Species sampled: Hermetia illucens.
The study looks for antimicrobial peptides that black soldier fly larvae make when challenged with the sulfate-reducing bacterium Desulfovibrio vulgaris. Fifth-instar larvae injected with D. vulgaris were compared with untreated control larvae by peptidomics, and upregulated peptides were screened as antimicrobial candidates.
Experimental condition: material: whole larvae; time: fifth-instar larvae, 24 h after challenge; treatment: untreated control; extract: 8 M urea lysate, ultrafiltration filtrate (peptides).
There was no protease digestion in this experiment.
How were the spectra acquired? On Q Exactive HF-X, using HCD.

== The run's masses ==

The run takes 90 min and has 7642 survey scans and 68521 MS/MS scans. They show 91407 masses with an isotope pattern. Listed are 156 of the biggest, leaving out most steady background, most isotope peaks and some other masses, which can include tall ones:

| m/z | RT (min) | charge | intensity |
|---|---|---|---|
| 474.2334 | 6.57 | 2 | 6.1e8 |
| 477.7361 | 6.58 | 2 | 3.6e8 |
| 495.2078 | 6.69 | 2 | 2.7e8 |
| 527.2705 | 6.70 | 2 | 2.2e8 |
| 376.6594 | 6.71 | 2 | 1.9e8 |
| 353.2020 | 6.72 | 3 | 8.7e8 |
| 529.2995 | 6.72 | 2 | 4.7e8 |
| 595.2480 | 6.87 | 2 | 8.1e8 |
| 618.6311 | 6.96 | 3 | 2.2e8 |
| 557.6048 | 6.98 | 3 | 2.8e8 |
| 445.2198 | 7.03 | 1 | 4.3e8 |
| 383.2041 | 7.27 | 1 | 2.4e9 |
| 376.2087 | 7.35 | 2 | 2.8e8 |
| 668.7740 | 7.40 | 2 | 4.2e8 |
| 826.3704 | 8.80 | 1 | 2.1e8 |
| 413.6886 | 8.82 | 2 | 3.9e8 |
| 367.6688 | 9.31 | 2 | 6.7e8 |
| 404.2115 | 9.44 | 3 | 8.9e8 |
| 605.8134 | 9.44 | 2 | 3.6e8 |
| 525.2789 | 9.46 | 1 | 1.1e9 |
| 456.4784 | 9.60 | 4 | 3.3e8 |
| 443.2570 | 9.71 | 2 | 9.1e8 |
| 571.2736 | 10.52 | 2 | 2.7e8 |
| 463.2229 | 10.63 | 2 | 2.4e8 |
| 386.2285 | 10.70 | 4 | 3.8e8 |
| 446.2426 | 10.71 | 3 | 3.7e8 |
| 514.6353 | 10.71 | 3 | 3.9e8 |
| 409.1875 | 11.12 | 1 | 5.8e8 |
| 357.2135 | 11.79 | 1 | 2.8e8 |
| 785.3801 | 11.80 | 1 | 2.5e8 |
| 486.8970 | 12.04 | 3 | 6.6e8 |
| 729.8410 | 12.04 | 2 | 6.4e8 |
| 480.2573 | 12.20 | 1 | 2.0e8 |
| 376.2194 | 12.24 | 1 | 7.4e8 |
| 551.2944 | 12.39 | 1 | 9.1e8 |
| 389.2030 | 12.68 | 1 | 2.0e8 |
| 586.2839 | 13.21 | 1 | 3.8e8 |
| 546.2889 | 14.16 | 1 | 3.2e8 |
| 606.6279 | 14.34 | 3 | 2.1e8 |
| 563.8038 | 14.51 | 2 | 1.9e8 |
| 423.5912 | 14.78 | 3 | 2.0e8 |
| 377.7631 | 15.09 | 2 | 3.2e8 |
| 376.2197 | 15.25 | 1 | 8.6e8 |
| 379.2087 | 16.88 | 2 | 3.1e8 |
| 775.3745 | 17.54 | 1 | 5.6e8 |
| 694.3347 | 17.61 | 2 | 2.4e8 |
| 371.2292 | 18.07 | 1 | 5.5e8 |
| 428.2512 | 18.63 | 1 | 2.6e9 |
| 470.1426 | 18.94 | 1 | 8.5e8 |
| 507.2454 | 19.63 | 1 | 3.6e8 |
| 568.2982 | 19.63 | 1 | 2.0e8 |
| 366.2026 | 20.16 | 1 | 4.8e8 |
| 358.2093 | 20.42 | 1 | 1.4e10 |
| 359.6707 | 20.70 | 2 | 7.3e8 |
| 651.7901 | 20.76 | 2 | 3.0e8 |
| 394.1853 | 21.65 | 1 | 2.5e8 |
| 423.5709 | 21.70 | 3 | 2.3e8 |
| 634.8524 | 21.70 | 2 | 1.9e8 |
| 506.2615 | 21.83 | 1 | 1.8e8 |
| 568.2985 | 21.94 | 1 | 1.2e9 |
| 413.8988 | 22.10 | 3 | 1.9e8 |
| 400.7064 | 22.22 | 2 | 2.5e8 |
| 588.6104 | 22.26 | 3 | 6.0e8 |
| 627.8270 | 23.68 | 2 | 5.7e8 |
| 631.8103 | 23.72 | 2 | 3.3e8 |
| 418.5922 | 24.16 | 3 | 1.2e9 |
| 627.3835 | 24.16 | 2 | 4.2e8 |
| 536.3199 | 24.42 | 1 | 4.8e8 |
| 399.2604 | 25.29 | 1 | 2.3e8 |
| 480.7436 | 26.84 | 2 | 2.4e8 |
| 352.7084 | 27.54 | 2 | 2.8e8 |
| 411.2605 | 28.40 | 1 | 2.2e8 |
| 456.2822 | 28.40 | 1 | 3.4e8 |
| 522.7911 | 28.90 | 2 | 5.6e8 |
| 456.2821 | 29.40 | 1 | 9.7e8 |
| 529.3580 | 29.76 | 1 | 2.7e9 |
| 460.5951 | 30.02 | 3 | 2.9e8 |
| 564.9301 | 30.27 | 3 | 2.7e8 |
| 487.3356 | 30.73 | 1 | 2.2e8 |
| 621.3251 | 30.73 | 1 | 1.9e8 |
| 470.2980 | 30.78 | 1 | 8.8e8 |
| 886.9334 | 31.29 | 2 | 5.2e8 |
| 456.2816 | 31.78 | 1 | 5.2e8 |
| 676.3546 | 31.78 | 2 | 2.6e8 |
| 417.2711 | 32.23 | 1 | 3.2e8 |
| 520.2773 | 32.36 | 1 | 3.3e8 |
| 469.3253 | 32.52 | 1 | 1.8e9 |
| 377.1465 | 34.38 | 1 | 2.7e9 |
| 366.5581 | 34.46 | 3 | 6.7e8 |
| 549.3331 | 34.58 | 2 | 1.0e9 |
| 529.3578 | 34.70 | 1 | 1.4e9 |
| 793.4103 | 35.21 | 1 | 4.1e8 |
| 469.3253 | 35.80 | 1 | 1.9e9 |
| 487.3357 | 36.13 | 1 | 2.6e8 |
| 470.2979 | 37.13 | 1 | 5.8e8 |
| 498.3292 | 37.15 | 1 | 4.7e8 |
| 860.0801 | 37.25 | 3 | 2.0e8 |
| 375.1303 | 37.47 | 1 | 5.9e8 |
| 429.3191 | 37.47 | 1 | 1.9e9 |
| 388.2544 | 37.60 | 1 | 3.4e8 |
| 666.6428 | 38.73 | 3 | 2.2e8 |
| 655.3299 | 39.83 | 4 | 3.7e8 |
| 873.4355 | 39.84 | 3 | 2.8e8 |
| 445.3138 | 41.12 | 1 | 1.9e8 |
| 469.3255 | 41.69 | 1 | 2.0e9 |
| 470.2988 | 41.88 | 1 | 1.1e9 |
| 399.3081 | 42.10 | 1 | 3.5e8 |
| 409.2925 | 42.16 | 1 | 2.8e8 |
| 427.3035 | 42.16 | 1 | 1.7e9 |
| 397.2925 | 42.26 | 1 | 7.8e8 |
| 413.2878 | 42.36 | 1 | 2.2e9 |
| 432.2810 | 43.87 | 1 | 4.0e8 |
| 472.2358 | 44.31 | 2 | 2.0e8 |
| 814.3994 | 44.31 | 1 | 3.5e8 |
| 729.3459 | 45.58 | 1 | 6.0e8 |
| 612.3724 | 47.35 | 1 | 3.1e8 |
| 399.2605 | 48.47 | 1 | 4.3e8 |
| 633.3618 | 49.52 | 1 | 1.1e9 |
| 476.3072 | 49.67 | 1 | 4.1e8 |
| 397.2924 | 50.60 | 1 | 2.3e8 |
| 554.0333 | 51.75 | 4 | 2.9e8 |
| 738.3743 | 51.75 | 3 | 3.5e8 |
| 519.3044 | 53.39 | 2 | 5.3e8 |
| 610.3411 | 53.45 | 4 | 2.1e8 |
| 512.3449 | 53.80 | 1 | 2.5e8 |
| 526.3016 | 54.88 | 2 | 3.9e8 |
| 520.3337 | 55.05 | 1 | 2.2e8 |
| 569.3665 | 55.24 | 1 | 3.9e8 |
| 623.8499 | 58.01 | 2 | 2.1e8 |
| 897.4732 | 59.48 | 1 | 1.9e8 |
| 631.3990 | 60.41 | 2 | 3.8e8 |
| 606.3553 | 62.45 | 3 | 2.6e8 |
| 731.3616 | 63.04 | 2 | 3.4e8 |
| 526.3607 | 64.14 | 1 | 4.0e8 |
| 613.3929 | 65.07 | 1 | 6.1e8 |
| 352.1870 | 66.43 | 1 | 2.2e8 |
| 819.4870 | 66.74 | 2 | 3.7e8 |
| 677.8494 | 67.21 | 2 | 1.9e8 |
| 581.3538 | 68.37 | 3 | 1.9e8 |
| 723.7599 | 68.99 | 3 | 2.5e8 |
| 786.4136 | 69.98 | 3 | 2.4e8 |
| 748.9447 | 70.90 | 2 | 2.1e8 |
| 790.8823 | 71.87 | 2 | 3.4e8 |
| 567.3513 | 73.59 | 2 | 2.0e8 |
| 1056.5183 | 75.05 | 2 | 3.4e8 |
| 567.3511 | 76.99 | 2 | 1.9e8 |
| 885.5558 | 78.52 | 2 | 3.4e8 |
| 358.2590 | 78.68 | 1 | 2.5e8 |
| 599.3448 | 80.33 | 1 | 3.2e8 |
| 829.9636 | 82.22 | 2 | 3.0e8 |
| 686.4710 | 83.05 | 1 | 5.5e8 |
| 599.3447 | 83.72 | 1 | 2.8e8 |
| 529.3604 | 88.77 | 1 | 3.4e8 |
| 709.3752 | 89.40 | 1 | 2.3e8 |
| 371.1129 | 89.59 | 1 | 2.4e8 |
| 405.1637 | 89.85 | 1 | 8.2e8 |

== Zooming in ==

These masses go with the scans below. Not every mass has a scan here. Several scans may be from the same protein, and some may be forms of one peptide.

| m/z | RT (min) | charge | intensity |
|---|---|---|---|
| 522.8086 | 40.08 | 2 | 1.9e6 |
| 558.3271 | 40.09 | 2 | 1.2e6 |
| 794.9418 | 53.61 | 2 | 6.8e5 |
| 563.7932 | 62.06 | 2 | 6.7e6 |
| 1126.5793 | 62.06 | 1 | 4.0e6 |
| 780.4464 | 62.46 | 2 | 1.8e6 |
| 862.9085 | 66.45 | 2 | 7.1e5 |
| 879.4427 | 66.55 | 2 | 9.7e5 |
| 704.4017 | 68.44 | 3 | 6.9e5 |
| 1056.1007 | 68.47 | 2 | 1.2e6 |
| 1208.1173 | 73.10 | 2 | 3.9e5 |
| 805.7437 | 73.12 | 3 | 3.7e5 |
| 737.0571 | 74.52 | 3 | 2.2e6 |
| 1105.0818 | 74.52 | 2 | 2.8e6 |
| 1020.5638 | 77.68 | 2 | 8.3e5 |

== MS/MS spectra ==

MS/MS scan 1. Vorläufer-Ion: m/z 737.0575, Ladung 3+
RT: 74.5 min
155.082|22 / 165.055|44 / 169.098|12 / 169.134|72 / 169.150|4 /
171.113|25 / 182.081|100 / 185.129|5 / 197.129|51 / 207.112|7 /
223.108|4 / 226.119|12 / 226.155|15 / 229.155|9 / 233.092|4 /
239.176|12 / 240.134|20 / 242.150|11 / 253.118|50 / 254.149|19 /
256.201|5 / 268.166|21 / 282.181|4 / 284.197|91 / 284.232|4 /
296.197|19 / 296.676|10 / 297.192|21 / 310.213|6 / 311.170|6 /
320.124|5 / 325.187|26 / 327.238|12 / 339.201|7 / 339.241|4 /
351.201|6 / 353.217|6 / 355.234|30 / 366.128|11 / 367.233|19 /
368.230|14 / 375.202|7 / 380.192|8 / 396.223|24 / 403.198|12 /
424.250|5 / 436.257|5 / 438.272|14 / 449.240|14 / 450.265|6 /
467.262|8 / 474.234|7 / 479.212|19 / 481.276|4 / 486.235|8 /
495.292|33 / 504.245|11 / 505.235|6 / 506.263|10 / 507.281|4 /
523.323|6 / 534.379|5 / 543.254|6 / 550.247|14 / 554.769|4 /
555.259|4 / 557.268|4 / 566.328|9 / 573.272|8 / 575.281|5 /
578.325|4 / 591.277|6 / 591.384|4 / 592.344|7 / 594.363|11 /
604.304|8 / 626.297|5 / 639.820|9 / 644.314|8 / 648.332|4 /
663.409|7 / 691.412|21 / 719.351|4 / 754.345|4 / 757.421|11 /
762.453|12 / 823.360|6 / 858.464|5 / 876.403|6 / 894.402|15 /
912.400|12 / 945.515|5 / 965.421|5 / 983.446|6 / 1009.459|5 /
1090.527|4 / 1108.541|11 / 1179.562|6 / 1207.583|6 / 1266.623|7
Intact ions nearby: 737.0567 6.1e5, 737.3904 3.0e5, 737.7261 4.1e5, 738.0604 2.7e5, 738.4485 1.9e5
Peptide: GLIAPAAYTSYSAPVVAAGPVAY
Match probability: 99%
Lower-ranked matches: none
From: Cuticle protein 16.5 (HERILL_LOCUS4061, A0A7R8YQY1)
Annotation: b2 = 171.11 | y1 = 182.08 | int(AGP) = 226.12 | int(APA) = 240.13 | int(VAA) = 242.15 | y2 = 253.12 | int(GPV) = 254.15 | a3 = 256.20 | int(APV) = 268.17 | int(IAP) = 282.18 | b3 = 284.20 | int(PVV) = 296.20 | int(APAA) = 311.17 | int(AGPV) = 325.19 | a4 = 327.24 | int(IAPA) = 353.22 | b4 = 355.23 | int(APVV) = 367.23 | int(PAAY) = 403.20 | int(PVVAA) = 438.27 | y4 = 449.24 | int(PVVAAG) = 495.29 | int(PAAYT) = 504.25 | y5 = 506.26 | b6 = 523.32 | int(PAAYTS) = 591.28 | b7 = 594.36 | y7 = 648.33 | b8 = 757.42 | b9 = 858.46 | b10 = 945.52 | b13 = 1266.62

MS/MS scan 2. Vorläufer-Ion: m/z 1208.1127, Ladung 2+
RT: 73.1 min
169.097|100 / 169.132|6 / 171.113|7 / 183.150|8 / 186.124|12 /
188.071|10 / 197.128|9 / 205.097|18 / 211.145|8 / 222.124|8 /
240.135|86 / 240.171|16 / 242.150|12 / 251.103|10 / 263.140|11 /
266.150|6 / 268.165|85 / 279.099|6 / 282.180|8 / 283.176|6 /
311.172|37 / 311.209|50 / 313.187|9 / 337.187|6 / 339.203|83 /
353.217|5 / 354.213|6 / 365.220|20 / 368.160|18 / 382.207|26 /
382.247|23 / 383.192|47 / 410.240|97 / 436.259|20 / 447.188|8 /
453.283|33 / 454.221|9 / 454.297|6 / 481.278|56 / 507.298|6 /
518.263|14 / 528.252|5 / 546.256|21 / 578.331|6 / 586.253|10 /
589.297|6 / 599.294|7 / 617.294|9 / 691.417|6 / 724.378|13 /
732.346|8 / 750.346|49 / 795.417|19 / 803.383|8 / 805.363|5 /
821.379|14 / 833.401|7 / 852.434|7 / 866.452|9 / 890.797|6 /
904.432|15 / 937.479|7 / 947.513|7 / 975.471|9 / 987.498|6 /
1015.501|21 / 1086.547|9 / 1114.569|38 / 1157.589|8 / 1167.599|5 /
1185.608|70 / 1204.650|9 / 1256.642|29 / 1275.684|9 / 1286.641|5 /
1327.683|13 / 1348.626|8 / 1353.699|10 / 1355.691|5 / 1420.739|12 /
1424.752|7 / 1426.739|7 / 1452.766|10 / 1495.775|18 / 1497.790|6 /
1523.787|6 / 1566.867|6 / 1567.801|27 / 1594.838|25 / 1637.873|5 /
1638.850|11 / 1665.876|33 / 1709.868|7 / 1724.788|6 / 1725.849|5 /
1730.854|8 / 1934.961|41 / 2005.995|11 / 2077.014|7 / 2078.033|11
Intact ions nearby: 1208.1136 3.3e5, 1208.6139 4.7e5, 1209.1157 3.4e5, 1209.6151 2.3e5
Peptide: APAVAAPIATGFHAGYVAPAVDYW
Match probability: 99%
Lower-ranked matches: none
From: Cuticle protein 16.5 (HERILL_LOCUS4061, A0A7R8YQY1)
Annotation: b2 = 169.10 | int(AV) = 171.11 | int(PI-CO) = 183.15 | y1 = 205.10 | int(PI) = 211.15 | b3-H2O = 222.12 | b3 = 240.14 | int(AVA) = 242.15 | int(DY-CO) = 251.10 | int(YV) = 263.14 | int(PAV) = 268.17 | int(DY) = 279.10 | int(API) = 282.18 | a4 = 311.21 | int(AVAA) = 313.19 | b4 = 339.20 | int(AAPI) = 353.22 | y2 = 368.16 | a5 = 382.25 | int(PAVD) = 383.19 | b5 = 410.24 | a6 = 453.28 | b6 = 481.28 | int(PAVDY) = 546.26 | b7 = 578.33 | b8 = 691.42 | y6 = 750.35 | y7 = 821.38 | b13 = 1204.65 | b14 = 1275.68 | y12 = 1348.63 | b16 = 1495.78 | b17 = 1594.84 | a18 = 1637.87 | b18 = 1665.88 | y18 = 1934.96 | y19 = 2006.00 | y20 = 2077.01 | y20 isotope = 2078.03

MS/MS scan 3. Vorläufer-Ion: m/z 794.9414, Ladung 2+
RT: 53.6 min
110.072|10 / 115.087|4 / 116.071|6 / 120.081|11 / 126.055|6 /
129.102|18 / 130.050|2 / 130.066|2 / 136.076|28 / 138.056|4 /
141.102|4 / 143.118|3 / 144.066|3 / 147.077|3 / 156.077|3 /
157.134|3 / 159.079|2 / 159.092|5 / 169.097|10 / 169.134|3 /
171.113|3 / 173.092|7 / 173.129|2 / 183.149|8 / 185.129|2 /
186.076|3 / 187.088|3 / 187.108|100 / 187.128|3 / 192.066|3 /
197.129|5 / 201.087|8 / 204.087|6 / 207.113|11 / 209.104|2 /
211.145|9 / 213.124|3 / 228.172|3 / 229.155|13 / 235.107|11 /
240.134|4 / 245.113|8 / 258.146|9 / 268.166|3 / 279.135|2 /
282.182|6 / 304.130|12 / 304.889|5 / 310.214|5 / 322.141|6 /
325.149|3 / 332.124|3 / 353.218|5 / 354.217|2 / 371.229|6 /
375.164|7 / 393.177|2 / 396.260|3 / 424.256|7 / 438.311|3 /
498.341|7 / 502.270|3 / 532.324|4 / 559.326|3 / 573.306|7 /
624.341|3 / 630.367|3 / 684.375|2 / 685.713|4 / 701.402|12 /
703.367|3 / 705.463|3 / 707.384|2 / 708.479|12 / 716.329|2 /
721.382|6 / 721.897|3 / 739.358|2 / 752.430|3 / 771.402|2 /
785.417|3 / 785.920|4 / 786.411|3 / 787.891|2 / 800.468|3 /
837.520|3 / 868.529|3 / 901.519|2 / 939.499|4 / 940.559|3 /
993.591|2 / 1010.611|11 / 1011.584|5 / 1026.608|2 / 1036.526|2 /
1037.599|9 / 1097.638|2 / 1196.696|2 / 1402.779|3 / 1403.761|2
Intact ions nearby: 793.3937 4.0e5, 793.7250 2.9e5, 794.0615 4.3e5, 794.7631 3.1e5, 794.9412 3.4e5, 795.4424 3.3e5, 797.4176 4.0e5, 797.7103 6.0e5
Peptide: AYSAPIVKPVAYAAPA
Match probability: 90%
Lower-ranked matches: none
From: Cuticle protein 16.5 (HERILL_LOCUS4061, A0A7R8YQY1)
Annotation: immonium Y = 136.08 | y2-H2O = 169.10 | y2 = 187.11 | a2 = 207.11 | b2 = 235.11 | y3-H2O = 240.13 | y3 = 258.15 | int(PVA) = 268.17 | int(API) = 282.18 | b3-H2O = 304.13 | int(PIV) = 310.21 | b3 = 322.14 | b4-H2O = 375.16 | b4 = 393.18 | int(KPVA) = 396.26 | int(PIVK) = 438.31 | int(PVAYA) = 502.27 | int(PVAYAA) = 573.31 | b7-H2O = 684.38 | b10 = 1026.61 | b11 = 1097.64 | y12 = 1196.70 | b14 = 1402.78

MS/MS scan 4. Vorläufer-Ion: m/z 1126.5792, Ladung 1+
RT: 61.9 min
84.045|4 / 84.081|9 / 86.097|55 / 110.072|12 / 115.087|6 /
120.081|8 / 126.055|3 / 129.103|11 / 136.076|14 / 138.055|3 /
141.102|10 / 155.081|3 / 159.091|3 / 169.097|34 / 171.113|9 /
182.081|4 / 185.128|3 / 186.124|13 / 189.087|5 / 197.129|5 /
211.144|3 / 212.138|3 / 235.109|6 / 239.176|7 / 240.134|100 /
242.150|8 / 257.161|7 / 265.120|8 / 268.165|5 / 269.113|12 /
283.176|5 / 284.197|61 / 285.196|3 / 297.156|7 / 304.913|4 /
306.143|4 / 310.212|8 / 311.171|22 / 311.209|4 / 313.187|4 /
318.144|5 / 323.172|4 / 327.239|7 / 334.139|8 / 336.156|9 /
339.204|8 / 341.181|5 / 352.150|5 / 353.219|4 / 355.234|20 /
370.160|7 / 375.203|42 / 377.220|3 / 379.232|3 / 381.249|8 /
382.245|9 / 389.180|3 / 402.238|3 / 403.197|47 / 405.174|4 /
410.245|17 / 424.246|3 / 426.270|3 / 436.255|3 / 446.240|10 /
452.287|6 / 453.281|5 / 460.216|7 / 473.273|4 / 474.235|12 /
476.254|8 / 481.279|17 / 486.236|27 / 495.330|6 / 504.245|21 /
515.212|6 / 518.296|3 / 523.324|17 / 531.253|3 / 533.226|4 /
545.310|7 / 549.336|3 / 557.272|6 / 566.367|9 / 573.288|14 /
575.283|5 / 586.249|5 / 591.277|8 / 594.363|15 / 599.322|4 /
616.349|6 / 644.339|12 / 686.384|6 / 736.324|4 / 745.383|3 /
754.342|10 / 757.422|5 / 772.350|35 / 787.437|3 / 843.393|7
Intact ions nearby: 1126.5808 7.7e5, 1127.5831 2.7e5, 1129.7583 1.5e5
Relative to scan 1, this peptide measures about 1082.58 Da lighter. The peaks in common include scan 1's b2, b3, b4, b6, b7, b8 and y1.
Peptide: GLIAPAAYTSY
Match probability: 99%
Lower-ranked matches: none
From: Cuticle protein 16.5 (HERILL_LOCUS4061, A0A7R8YQY1)
Annotation: immonium L/I = 86.10 | immonium Y = 136.08 | b2 = 171.11 | y1 = 182.08 | int(APA) = 240.13 | y2 = 269.11 | b3 = 284.20 | int(AAY) = 306.14 | int(APAA) = 311.17 | int(AYT-H2O) = 318.14 | a4 = 327.24 | int(AYT) = 336.16 | y3-H2O = 352.15 | int(IAPA) = 353.22 | b4 = 355.23 | y3 = 370.16 | int(PAAY) = 403.20 | b5 = 452.29 | a6 = 495.33 | int(PAAYT) = 504.25 | y4-H2O = 515.21 | b6 = 523.32 | y4 = 533.23 | a7 = 566.37 | y5-H2O = 586.25 | int(PAAYTS) = 591.28 | b7 = 594.36 | y7-H2O = 754.34 | b8 = 757.42 | y7 = 772.35 | y8 = 843.39

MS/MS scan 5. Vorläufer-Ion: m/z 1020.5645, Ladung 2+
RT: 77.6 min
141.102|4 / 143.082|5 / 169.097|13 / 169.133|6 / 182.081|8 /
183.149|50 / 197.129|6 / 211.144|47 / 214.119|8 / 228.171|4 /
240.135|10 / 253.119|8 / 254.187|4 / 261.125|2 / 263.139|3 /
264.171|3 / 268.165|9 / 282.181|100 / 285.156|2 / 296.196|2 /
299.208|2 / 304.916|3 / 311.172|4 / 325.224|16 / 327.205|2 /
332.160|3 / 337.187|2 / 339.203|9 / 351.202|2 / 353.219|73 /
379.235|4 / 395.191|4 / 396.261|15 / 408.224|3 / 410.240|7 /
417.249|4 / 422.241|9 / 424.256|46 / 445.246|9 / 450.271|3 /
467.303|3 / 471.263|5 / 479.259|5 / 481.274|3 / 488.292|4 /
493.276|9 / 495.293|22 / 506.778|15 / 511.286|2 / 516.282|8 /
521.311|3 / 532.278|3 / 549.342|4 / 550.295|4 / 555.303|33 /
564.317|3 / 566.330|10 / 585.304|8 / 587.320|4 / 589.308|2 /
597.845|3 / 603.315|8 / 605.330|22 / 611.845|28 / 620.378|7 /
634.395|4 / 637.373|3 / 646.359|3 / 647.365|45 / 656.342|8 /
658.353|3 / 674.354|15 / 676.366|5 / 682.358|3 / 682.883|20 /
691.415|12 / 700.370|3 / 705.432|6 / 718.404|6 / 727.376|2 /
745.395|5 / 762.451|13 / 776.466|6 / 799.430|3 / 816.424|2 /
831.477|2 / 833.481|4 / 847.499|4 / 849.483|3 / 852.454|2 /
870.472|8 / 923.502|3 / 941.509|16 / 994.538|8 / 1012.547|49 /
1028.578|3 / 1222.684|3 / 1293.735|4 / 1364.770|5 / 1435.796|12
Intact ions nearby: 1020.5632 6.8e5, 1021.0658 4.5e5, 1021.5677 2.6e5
Peptide: PVVAAGPVAYSAPAIAAAPLAY
Match probability: 75%
Lower-ranked matches: PVVAAGPVASYAPAIAAAPLAY, 10%; another sequence or form, 15%
From: Cuticle protein 16.5 (HERILL_LOCUS4061, A0A7R8YQY1), if the peptide is right
Annotation, taking the likeliest candidate: a2 = 169.13 | y1 = 182.08 | b2 = 197.13 | y2 = 253.12 | b3 = 296.20 | y4-H2O = 445.25 | b6 = 495.29 | y6 = 605.33 | y7 = 676.37 | b8 = 691.42 | b9 = 762.45 | b11-H2O = 994.54 | b11 = 1012.55 | y11 = 1028.58 | b15 = 1364.77 | b16 = 1435.80

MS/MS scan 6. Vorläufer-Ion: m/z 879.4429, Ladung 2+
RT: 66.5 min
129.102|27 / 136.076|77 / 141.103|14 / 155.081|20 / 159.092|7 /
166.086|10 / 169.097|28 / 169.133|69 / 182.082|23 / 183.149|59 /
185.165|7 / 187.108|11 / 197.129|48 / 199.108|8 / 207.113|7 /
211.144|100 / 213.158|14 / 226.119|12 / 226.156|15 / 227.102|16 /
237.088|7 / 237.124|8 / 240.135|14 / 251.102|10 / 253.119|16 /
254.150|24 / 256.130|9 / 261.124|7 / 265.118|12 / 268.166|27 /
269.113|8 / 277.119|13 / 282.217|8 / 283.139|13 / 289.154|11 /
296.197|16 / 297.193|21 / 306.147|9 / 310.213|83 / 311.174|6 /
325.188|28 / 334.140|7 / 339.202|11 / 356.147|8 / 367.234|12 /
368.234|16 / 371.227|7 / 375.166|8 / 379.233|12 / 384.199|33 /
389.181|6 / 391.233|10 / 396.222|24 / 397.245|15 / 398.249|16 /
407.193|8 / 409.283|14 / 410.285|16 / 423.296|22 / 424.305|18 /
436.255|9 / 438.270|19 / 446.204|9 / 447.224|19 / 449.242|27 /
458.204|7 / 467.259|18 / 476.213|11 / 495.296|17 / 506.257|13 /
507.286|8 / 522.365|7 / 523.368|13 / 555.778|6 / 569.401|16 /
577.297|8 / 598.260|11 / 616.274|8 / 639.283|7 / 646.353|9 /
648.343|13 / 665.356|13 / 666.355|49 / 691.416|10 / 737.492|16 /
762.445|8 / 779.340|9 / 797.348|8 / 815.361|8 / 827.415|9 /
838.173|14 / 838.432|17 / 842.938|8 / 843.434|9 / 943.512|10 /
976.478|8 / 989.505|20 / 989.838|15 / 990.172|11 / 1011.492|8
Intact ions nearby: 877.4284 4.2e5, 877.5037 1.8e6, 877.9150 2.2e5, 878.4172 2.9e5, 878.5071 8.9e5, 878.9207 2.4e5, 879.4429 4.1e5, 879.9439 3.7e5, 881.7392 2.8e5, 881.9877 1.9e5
Compared with scan 1, this peptide measures about 451.28 Da lighter. Recurring here: that scan's y1, y2, y4, y5 and y7. Moved by the same mass: scan 1's b8 to 306.15 (b3 here), b9 to 407.19 (b4 here), b13 to 815.36 (b8 here).
Peptide: AAYTSYSAPVVAAGPVAY
Match probability: 99%
Lower-ranked matches: none
From: Cuticle protein 16.5 (HERILL_LOCUS4061, A0A7R8YQY1)
Annotation: immonium Y = 136.08 | y1 = 182.08 | y2 = 253.12 | b3 = 306.15 | b4-H2O = 389.18 | b4 = 407.19 | y4 = 449.24 | b5-H2O = 476.21 | y5 = 506.26 | y6 = 577.30 | b6-H2O = 639.28 | y7 = 648.34 | b8-H2O = 797.35 | b8 = 815.36 | y10 = 943.51 | b10 = 1011.49

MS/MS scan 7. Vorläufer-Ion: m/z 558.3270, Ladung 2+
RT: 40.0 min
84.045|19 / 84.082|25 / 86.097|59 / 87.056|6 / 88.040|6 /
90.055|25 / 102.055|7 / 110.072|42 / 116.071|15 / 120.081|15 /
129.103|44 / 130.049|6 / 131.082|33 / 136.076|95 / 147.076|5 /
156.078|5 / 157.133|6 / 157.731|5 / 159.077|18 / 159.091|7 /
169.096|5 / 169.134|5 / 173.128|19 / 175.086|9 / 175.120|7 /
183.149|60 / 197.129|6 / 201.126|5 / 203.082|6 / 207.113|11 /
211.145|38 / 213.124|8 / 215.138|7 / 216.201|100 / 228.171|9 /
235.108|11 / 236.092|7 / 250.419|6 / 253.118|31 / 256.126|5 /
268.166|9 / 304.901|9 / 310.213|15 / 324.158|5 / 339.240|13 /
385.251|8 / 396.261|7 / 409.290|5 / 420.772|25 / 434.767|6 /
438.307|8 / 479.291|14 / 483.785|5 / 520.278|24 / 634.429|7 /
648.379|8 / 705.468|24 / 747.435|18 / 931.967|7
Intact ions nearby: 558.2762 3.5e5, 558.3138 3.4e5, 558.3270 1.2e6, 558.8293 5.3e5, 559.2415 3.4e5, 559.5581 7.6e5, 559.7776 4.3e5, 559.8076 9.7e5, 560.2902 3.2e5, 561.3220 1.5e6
Peptide: SAPIVKPVAYA
Match probability: 99%
Lower-ranked matches: none
From: Cuticle protein 16.5 (HERILL_LOCUS4061, A0A7R8YQY1)
Annotation: immonium K-NH3 = 84.08 | immonium L/I = 86.10 | y1 = 90.06 | a2 = 131.08 | immonium Y = 136.08 | b2 = 159.08 | y2-H2O = 235.11 | y2 = 253.12 | b3 = 256.13 | int(PVA) = 268.17 | int(PIV) = 310.21 | y3 = 324.16 | int(KPVA) = 396.26 | int(PIVK) = 438.31 | y9 2+ = 479.29 | y5 = 520.28 | int(PIVKPV) = 634.43 | y6 = 648.38 | y7 = 747.44

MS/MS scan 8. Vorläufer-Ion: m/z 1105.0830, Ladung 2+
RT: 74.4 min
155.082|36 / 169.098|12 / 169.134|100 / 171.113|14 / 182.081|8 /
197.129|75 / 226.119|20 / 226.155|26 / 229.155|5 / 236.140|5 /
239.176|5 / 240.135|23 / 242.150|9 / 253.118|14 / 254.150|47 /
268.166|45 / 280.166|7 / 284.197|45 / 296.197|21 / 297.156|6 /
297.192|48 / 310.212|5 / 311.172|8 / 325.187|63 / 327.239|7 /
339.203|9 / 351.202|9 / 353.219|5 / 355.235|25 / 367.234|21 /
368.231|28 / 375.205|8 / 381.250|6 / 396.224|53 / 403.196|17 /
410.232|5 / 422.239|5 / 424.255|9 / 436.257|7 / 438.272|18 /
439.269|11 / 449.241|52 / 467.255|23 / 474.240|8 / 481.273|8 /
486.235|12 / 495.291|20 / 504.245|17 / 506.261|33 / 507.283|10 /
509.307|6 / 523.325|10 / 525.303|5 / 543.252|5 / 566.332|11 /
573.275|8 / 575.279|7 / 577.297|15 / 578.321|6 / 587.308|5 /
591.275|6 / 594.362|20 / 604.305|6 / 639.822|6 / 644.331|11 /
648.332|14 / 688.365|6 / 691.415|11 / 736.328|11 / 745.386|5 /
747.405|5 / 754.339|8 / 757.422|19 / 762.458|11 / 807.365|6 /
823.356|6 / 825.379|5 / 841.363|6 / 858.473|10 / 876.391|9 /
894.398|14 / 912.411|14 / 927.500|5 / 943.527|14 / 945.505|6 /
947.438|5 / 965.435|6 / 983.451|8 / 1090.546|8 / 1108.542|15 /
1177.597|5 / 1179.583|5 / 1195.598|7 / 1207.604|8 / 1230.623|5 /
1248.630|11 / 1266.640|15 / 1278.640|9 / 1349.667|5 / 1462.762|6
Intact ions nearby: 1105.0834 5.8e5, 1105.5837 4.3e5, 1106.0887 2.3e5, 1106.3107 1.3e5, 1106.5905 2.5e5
Same neutral mass as scan 1, at another charge and at about the same time. Recurring here: that scan's b9, b10, b13, y1, y2, y4, y5 and y7.
Peptide: GLIAPAAYTSYSAPVVAAGPVAY
Match probability: 99%
Lower-ranked matches: none
From: Cuticle protein 16.5 (HERILL_LOCUS4061, A0A7R8YQY1)
Annotation: b2 = 171.11 | y1 = 182.08 | int(AGP) = 226.12 | int(APA) = 240.14 | int(VAA) = 242.15 | y2 = 253.12 | int(GPV) = 254.15 | int(APV) = 268.17 | b3 = 284.20 | int(PVV) = 296.20 | int(AAGP) = 297.16 | int(APAA) = 311.17 | int(AGPV) = 325.19 | a4 = 327.24 | int(IAPA) = 353.22 | b4 = 355.24 | int(APVV) = 367.23 | int(PAAY) = 403.20 | int(PVVAA) = 438.27 | y4 = 449.24 | int(PVVAAG) = 495.29 | int(PAAYT) = 504.25 | y5 = 506.26 | b6 = 523.33 | y6 = 577.30 | int(PAAYTS) = 591.28 | b7 = 594.36 | y7 = 648.33 | y8 = 747.41 | b8 = 757.42 | b9 = 858.47 | b10-H2O = 927.50 | y10 = 943.53 | b10 = 945.51 | b12-H2O = 1177.60 | b12 = 1195.60 | b13-H2O = 1248.63 | b13 = 1266.64 | b15 = 1462.76

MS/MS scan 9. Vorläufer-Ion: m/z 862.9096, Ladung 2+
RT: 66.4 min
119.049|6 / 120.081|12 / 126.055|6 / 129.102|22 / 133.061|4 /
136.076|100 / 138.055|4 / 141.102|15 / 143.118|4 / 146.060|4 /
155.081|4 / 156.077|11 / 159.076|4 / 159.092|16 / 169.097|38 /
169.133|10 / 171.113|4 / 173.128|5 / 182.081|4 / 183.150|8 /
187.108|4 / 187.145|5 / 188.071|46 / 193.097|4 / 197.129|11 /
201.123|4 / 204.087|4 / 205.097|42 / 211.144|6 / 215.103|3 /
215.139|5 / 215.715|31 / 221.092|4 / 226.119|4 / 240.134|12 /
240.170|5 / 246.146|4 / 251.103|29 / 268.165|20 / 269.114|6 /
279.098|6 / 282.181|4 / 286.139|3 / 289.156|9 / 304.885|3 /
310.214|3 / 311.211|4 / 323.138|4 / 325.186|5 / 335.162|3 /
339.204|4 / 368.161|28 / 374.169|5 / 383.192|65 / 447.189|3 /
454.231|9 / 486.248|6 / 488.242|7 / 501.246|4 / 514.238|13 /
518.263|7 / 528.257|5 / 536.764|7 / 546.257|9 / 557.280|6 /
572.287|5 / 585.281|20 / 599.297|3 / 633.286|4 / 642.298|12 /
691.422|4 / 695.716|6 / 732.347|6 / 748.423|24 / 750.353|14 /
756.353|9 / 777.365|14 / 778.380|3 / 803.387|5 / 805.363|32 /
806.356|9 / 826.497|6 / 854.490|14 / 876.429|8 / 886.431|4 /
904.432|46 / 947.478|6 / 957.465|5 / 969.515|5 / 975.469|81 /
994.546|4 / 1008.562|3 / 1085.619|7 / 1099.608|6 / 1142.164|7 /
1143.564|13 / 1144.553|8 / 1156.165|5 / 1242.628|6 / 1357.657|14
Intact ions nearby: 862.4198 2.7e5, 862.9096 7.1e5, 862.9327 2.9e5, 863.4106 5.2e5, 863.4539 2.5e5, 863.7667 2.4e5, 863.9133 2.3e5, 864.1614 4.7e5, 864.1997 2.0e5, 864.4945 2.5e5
Relative to scan 2, the neutral mass is about 690.41 Da lighter. Recurring here: that scan's y1, y2 and y6. Moved by the same mass: that scan's b13 to 514.24 (b5 here), b14 to 585.28 (b6 here), b16 to 805.36 (b8 here), b17 to 904.43 (b9 here), b18 to 975.47 (b10 here).
Peptide: ATGFHAGYVAPAVDYW
Match probability: 99%
Lower-ranked matches: none
From: Cuticle protein 16.5 (HERILL_LOCUS4061, A0A7R8YQY1)
Annotation: immonium F = 120.08 | immonium Y = 136.08 | int(AP-CO) = 141.10 | int(VA-CO) = 143.12 | b2-H2O = 155.08 | int(TG) = 159.08 | immonium W = 159.09 | int(AP) = 169.10 | int(VA) = 171.11 | int(VD-CO) = 187.11 | int(GY-CO) = 193.10 | y1 = 205.10 | int(VD) = 215.10 | int(GY) = 221.09 | int(APA) = 240.13 | int(DY-CO) = 251.10 | int(VAP) = 268.17 | int(DY) = 279.10 | int(AVD) = 286.14 | int(VAPA) = 339.20 | y2 = 368.16 | int(PAVD) = 383.19 | a5 = 486.25 | b10 2+ = 488.24 | b5 = 514.24 | b11 2+ = 536.76 | int(PAVDY) = 546.26 | a6 = 557.28 | b12 2+ = 572.29 | b6 = 585.28 | b7 = 642.30 | y6 = 750.35 | a8 = 777.37 | b8 = 805.36 | b9-H2O = 886.43 | b9 = 904.43 | a10 = 947.48 | b10-H2O = 957.47 | b10 = 975.47 | b12 = 1143.56 | b13 = 1242.63 | b14 = 1357.66

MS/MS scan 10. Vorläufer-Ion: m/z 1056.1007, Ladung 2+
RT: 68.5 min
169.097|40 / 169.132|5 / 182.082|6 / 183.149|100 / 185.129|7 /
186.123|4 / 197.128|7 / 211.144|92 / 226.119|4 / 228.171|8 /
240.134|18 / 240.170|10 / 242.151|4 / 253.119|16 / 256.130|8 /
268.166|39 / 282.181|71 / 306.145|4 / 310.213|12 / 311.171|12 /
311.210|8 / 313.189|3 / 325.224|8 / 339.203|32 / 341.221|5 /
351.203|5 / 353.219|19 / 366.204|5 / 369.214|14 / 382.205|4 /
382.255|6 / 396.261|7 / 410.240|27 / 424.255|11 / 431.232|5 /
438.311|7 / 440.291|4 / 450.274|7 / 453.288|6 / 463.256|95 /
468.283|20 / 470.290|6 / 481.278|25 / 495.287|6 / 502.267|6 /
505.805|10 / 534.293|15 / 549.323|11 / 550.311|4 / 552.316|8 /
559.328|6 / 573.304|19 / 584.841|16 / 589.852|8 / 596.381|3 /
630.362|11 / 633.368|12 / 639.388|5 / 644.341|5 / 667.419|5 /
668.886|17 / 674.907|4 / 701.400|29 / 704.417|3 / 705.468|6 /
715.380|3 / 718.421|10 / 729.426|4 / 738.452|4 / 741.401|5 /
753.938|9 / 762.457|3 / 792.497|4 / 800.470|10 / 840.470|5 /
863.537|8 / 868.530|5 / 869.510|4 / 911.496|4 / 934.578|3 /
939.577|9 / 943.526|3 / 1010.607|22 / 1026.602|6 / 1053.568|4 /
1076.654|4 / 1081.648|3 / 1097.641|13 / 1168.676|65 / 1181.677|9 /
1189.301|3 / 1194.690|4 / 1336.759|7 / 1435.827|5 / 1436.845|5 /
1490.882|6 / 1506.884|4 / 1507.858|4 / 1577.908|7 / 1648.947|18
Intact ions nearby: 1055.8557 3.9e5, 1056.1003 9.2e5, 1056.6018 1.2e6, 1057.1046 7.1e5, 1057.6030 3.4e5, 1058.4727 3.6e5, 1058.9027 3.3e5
Peptide: SAPIVKPVAYAAPAVAAAPIAY
Match probability: 99%
Lower-ranked matches: none
From: Cuticle protein 16.5 (HERILL_LOCUS4061, A0A7R8YQY1)
Annotation: y1 = 182.08 | int(AAP) = 240.13 | int(AVA) = 242.15 | y2 = 253.12 | b3 = 256.13 | int(PVA) = 268.17 | int(API) = 282.18 | int(AYA) = 306.15 | int(PIV) = 310.21 | int(AAPA) = 311.17 | int(AVAA) = 313.19 | int(VKP) = 325.22 | int(APAV) = 339.20 | a4 = 341.22 | b4-H2O = 351.20 | int(AAPI) = 353.22 | y3 = 366.20 | b4 = 369.21 | int(KPVA) = 396.26 | int(PAVAA) = 410.24 | int(PVAY) = 431.23 | int(PIVK) = 438.31 | a5 = 440.29 | b5-H2O = 450.27 | y4 = 463.26 | b5 = 468.28 | int(PAVAAA) = 481.28 | int(PVAYA) = 502.27 | y5 = 534.29 | b11 2+ = 549.32 | int(PVAYAA) = 573.30 | b12 2+ = 584.84 | b6 = 596.38 | b13 2+ = 633.37 | b14 2+ = 668.89 | b15 2+ = 718.42 | b16 2+ = 753.94 | b8 = 792.50 | b9 = 863.54 | y10 = 943.53 | b10 = 1026.60 | b11 = 1097.64 | b12 = 1168.68 | b14 = 1336.76 | b15 = 1435.83 | b16 = 1506.88 | b17 = 1577.91 | b18 = 1648.95

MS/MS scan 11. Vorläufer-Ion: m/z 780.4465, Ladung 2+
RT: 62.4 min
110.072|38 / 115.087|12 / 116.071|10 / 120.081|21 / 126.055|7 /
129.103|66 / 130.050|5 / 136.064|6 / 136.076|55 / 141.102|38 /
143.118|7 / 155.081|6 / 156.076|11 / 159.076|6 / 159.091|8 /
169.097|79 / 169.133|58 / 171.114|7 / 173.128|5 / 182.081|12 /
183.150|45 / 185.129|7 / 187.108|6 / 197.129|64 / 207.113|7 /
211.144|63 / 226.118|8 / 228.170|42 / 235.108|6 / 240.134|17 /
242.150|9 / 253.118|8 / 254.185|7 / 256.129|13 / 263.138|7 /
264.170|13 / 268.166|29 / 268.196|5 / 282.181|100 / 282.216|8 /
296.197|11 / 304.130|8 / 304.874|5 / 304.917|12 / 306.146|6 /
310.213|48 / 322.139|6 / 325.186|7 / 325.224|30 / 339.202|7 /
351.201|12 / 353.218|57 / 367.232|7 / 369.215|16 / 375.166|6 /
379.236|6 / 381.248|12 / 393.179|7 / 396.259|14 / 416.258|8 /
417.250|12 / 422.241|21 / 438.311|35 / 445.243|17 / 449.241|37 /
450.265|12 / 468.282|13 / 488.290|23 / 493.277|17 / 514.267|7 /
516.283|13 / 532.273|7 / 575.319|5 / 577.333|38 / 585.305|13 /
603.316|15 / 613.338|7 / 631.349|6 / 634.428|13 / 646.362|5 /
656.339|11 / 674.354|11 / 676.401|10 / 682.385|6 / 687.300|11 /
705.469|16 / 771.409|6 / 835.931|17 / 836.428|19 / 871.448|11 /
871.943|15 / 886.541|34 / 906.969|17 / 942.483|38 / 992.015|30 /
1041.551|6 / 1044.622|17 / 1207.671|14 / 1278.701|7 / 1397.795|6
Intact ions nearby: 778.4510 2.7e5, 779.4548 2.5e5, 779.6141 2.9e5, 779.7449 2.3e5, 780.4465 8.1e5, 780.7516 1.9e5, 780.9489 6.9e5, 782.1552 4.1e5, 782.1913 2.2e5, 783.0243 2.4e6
Peptide: APLAYSAPIVKPVAY
Match probability: 99%
Lower-ranked matches: none
From: Cuticle protein 16.5 (HERILL_LOCUS4061, A0A7R8YQY1)
Annotation: immonium Y = 136.08 | a2 = 141.10 | b2 = 169.10 | y1 = 182.08 | y2-H2O = 235.11 | y2 = 253.12 | a3 = 254.19 | int(SAP) = 256.13 | b3-H2O = 264.17 | int(PVA) = 268.17 | b3 = 282.18 | int(AYS-H2O) = 304.13 | int(PIV) = 310.21 | int(AYS) = 322.14 | a4 = 325.22 | b4 = 353.22 | int(SAPI) = 369.22 | int(APIV) = 381.25 | int(AYSA) = 393.18 | int(KPVA) = 396.26 | int(PIVK) = 438.31 | int(PLAY) = 445.24 | y4 = 449.24 | a5 = 488.29 | b5 = 516.28 | int(PLAYS) = 532.27 | a6 = 575.32 | y5 = 577.33 | b6-H2O = 585.31 | b6 = 603.32 | y12-NH3 2+ = 631.35 | int(PIVKPV) = 634.43 | b7-H2O = 656.34 | b7 = 674.35 | y6 = 676.40 | b8 = 771.41 | y8 = 886.54 | y10 = 1044.62 | y11 = 1207.67 | y12 = 1278.70

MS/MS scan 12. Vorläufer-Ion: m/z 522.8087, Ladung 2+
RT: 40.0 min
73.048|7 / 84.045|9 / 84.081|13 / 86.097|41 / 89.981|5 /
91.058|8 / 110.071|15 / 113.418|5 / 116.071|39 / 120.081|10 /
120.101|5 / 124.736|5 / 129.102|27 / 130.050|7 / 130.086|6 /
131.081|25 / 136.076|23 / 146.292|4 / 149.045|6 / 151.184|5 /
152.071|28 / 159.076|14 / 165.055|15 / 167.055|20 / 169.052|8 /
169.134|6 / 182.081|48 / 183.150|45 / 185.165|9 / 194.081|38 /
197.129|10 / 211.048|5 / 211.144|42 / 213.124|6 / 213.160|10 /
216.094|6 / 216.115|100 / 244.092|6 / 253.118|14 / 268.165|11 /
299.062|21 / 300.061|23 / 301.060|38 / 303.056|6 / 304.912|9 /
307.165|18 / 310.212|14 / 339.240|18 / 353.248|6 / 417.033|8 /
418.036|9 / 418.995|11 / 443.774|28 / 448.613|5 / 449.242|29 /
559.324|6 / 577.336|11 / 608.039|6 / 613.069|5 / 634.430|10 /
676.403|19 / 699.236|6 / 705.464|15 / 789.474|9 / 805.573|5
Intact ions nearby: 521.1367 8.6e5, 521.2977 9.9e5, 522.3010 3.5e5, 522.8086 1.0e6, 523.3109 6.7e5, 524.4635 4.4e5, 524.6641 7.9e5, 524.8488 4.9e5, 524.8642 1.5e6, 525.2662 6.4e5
Relative to scan 7, the neutral mass is about 71.04 Da lighter. Recurring here: scan 7's b2. Moved by the same mass: that scan's y2 to 182.08 (y1 here), y3 to 253.12 (y2 here), y5 to 449.24 (y4 here), y6 to 577.34 (y5 here), y7 to 676.40 (y6 here).
Peptide: SAPIVKPVAY
Match probability: 99%
Lower-ranked matches: none
From: Cuticle protein 16.5 (HERILL_LOCUS4061, A0A7R8YQY1)
Annotation: immonium K-NH3 = 84.08 | immonium L/I = 86.10 | a2 = 131.08 | immonium Y = 136.08 | b2 = 159.08 | y1 = 182.08 | y2 = 253.12 | int(PVA) = 268.17 | int(PIV) = 310.21 | y8 2+ = 443.77 | y4 = 449.24 | y5 = 577.34 | int(PIVKPV) = 634.43 | y6 = 676.40

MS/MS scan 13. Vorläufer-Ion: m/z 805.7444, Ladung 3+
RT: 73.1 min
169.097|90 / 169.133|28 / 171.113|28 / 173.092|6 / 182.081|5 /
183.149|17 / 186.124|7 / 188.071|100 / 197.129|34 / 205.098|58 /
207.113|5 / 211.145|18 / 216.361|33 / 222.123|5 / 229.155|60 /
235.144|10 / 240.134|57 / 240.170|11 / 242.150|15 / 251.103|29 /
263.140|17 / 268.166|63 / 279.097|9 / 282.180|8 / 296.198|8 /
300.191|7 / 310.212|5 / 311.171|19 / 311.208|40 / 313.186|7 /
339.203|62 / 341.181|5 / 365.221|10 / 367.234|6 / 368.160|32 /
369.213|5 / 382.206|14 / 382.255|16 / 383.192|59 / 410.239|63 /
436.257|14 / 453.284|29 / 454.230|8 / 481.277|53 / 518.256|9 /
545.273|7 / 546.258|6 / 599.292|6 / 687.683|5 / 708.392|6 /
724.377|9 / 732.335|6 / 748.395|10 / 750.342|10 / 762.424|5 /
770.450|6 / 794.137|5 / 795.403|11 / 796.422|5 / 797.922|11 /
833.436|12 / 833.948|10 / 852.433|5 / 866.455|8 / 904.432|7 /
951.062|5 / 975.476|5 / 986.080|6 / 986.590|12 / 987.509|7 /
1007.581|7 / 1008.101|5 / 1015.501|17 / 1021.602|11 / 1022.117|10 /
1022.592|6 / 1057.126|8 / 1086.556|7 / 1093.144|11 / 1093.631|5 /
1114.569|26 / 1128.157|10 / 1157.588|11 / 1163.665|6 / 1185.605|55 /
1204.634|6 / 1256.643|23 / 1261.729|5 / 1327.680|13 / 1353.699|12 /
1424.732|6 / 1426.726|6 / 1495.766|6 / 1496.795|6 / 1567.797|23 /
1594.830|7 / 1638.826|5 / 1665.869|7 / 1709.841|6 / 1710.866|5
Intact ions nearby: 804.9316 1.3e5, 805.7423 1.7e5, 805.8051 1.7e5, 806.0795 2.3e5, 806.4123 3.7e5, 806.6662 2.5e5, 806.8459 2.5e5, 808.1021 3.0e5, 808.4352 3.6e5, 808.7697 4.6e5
The same neutral mass as scan 2, at another charge and at about the same time. The peaks in common include that scan's b6, b13, b16, b17, b18, y1, y2 and y6.
Peptide: APAVAAPIATGFHAGYVAPAVDYW
Match probability: 90%
Lower-ranked matches: none
From: Cuticle protein 16.5 (HERILL_LOCUS4061, A0A7R8YQY1)
Annotation: b2 = 169.10 | y1 = 205.10 | b3-H2O = 222.12 | b3 = 240.13 | int(AVA) = 242.15 | int(PAV) = 268.17 | int(API) = 282.18 | a4 = 311.21 | int(AVAA) = 313.19 | b4 = 339.20 | y2 = 368.16 | int(PAVD) = 383.19 | b5 = 410.24 | a6 = 453.28 | b6 = 481.28 | int(PAVDY) = 546.26 | y6-H2O = 732.34 | b16 2+ = 748.40 | y6 = 750.34 | b17 2+ = 797.92 | b18 2+ = 833.44 | b13 = 1204.63 | b16 = 1495.77 | b17 = 1594.83 | b18 = 1665.87

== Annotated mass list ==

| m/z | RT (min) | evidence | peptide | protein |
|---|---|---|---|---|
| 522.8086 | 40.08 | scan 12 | SAPIVKPVAY | Cuticle protein 16.5 (A0A7R8YQY1) |
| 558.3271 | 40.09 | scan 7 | SAPIVKPVAYA | Cuticle protein 16.5 (A0A7R8YQY1) |
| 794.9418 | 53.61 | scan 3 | AYSAPIVKPVAYAAPA | Cuticle protein 16.5 (A0A7R8YQY1) |
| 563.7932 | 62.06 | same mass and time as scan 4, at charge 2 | GLIAPAAYTSY | Cuticle protein 16.5 (A0A7R8YQY1) |
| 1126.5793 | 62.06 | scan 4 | GLIAPAAYTSY | Cuticle protein 16.5 (A0A7R8YQY1) |
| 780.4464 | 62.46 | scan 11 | APLAYSAPIVKPVAY | Cuticle protein 16.5 (A0A7R8YQY1) |
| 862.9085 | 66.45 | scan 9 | ATGFHAGYVAPAVDYW | Cuticle protein 16.5 (A0A7R8YQY1) |
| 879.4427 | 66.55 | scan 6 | AAYTSYSAPVVAAGPVAY | Cuticle protein 16.5 (A0A7R8YQY1) |
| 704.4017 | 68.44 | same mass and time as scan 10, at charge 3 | SAPIVKPVAYAAPAVAAAPIAY | Cuticle protein 16.5 (A0A7R8YQY1) |
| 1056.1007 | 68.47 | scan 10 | SAPIVKPVAYAAPAVAAAPIAY | Cuticle protein 16.5 (A0A7R8YQY1) |
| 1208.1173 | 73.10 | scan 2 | APAVAAPIATGFHAGYVAPAVDYW | Cuticle protein 16.5 (A0A7R8YQY1) |
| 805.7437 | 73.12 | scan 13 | APAVAAPIATGFHAGYVAPAVDYW | Cuticle protein 16.5 (A0A7R8YQY1) |
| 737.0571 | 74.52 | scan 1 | GLIAPAAYTSYSAPVVAAGPVAY | Cuticle protein 16.5 (A0A7R8YQY1) |
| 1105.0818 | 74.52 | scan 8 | GLIAPAAYTSYSAPVVAAGPVAY | Cuticle protein 16.5 (A0A7R8YQY1) |
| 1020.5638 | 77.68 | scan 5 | PVVAAGPVAYSAPAIAAAPLAY (uncertain) | Cuticle protein 16.5 (A0A7R8YQY1), if the peptide is right |

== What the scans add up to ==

- Scans 1, 2, 3, 4, 6, 7, 8, 9, 10, 11, 12 and 13: 10 peptides of Cuticle protein 16.5 (HERILL_LOCUS4061, A0A7R8YQY1). These scans cover residues 17-39, 47-73 and 87-110 of its 116 residues. Scan 5 may belong here too.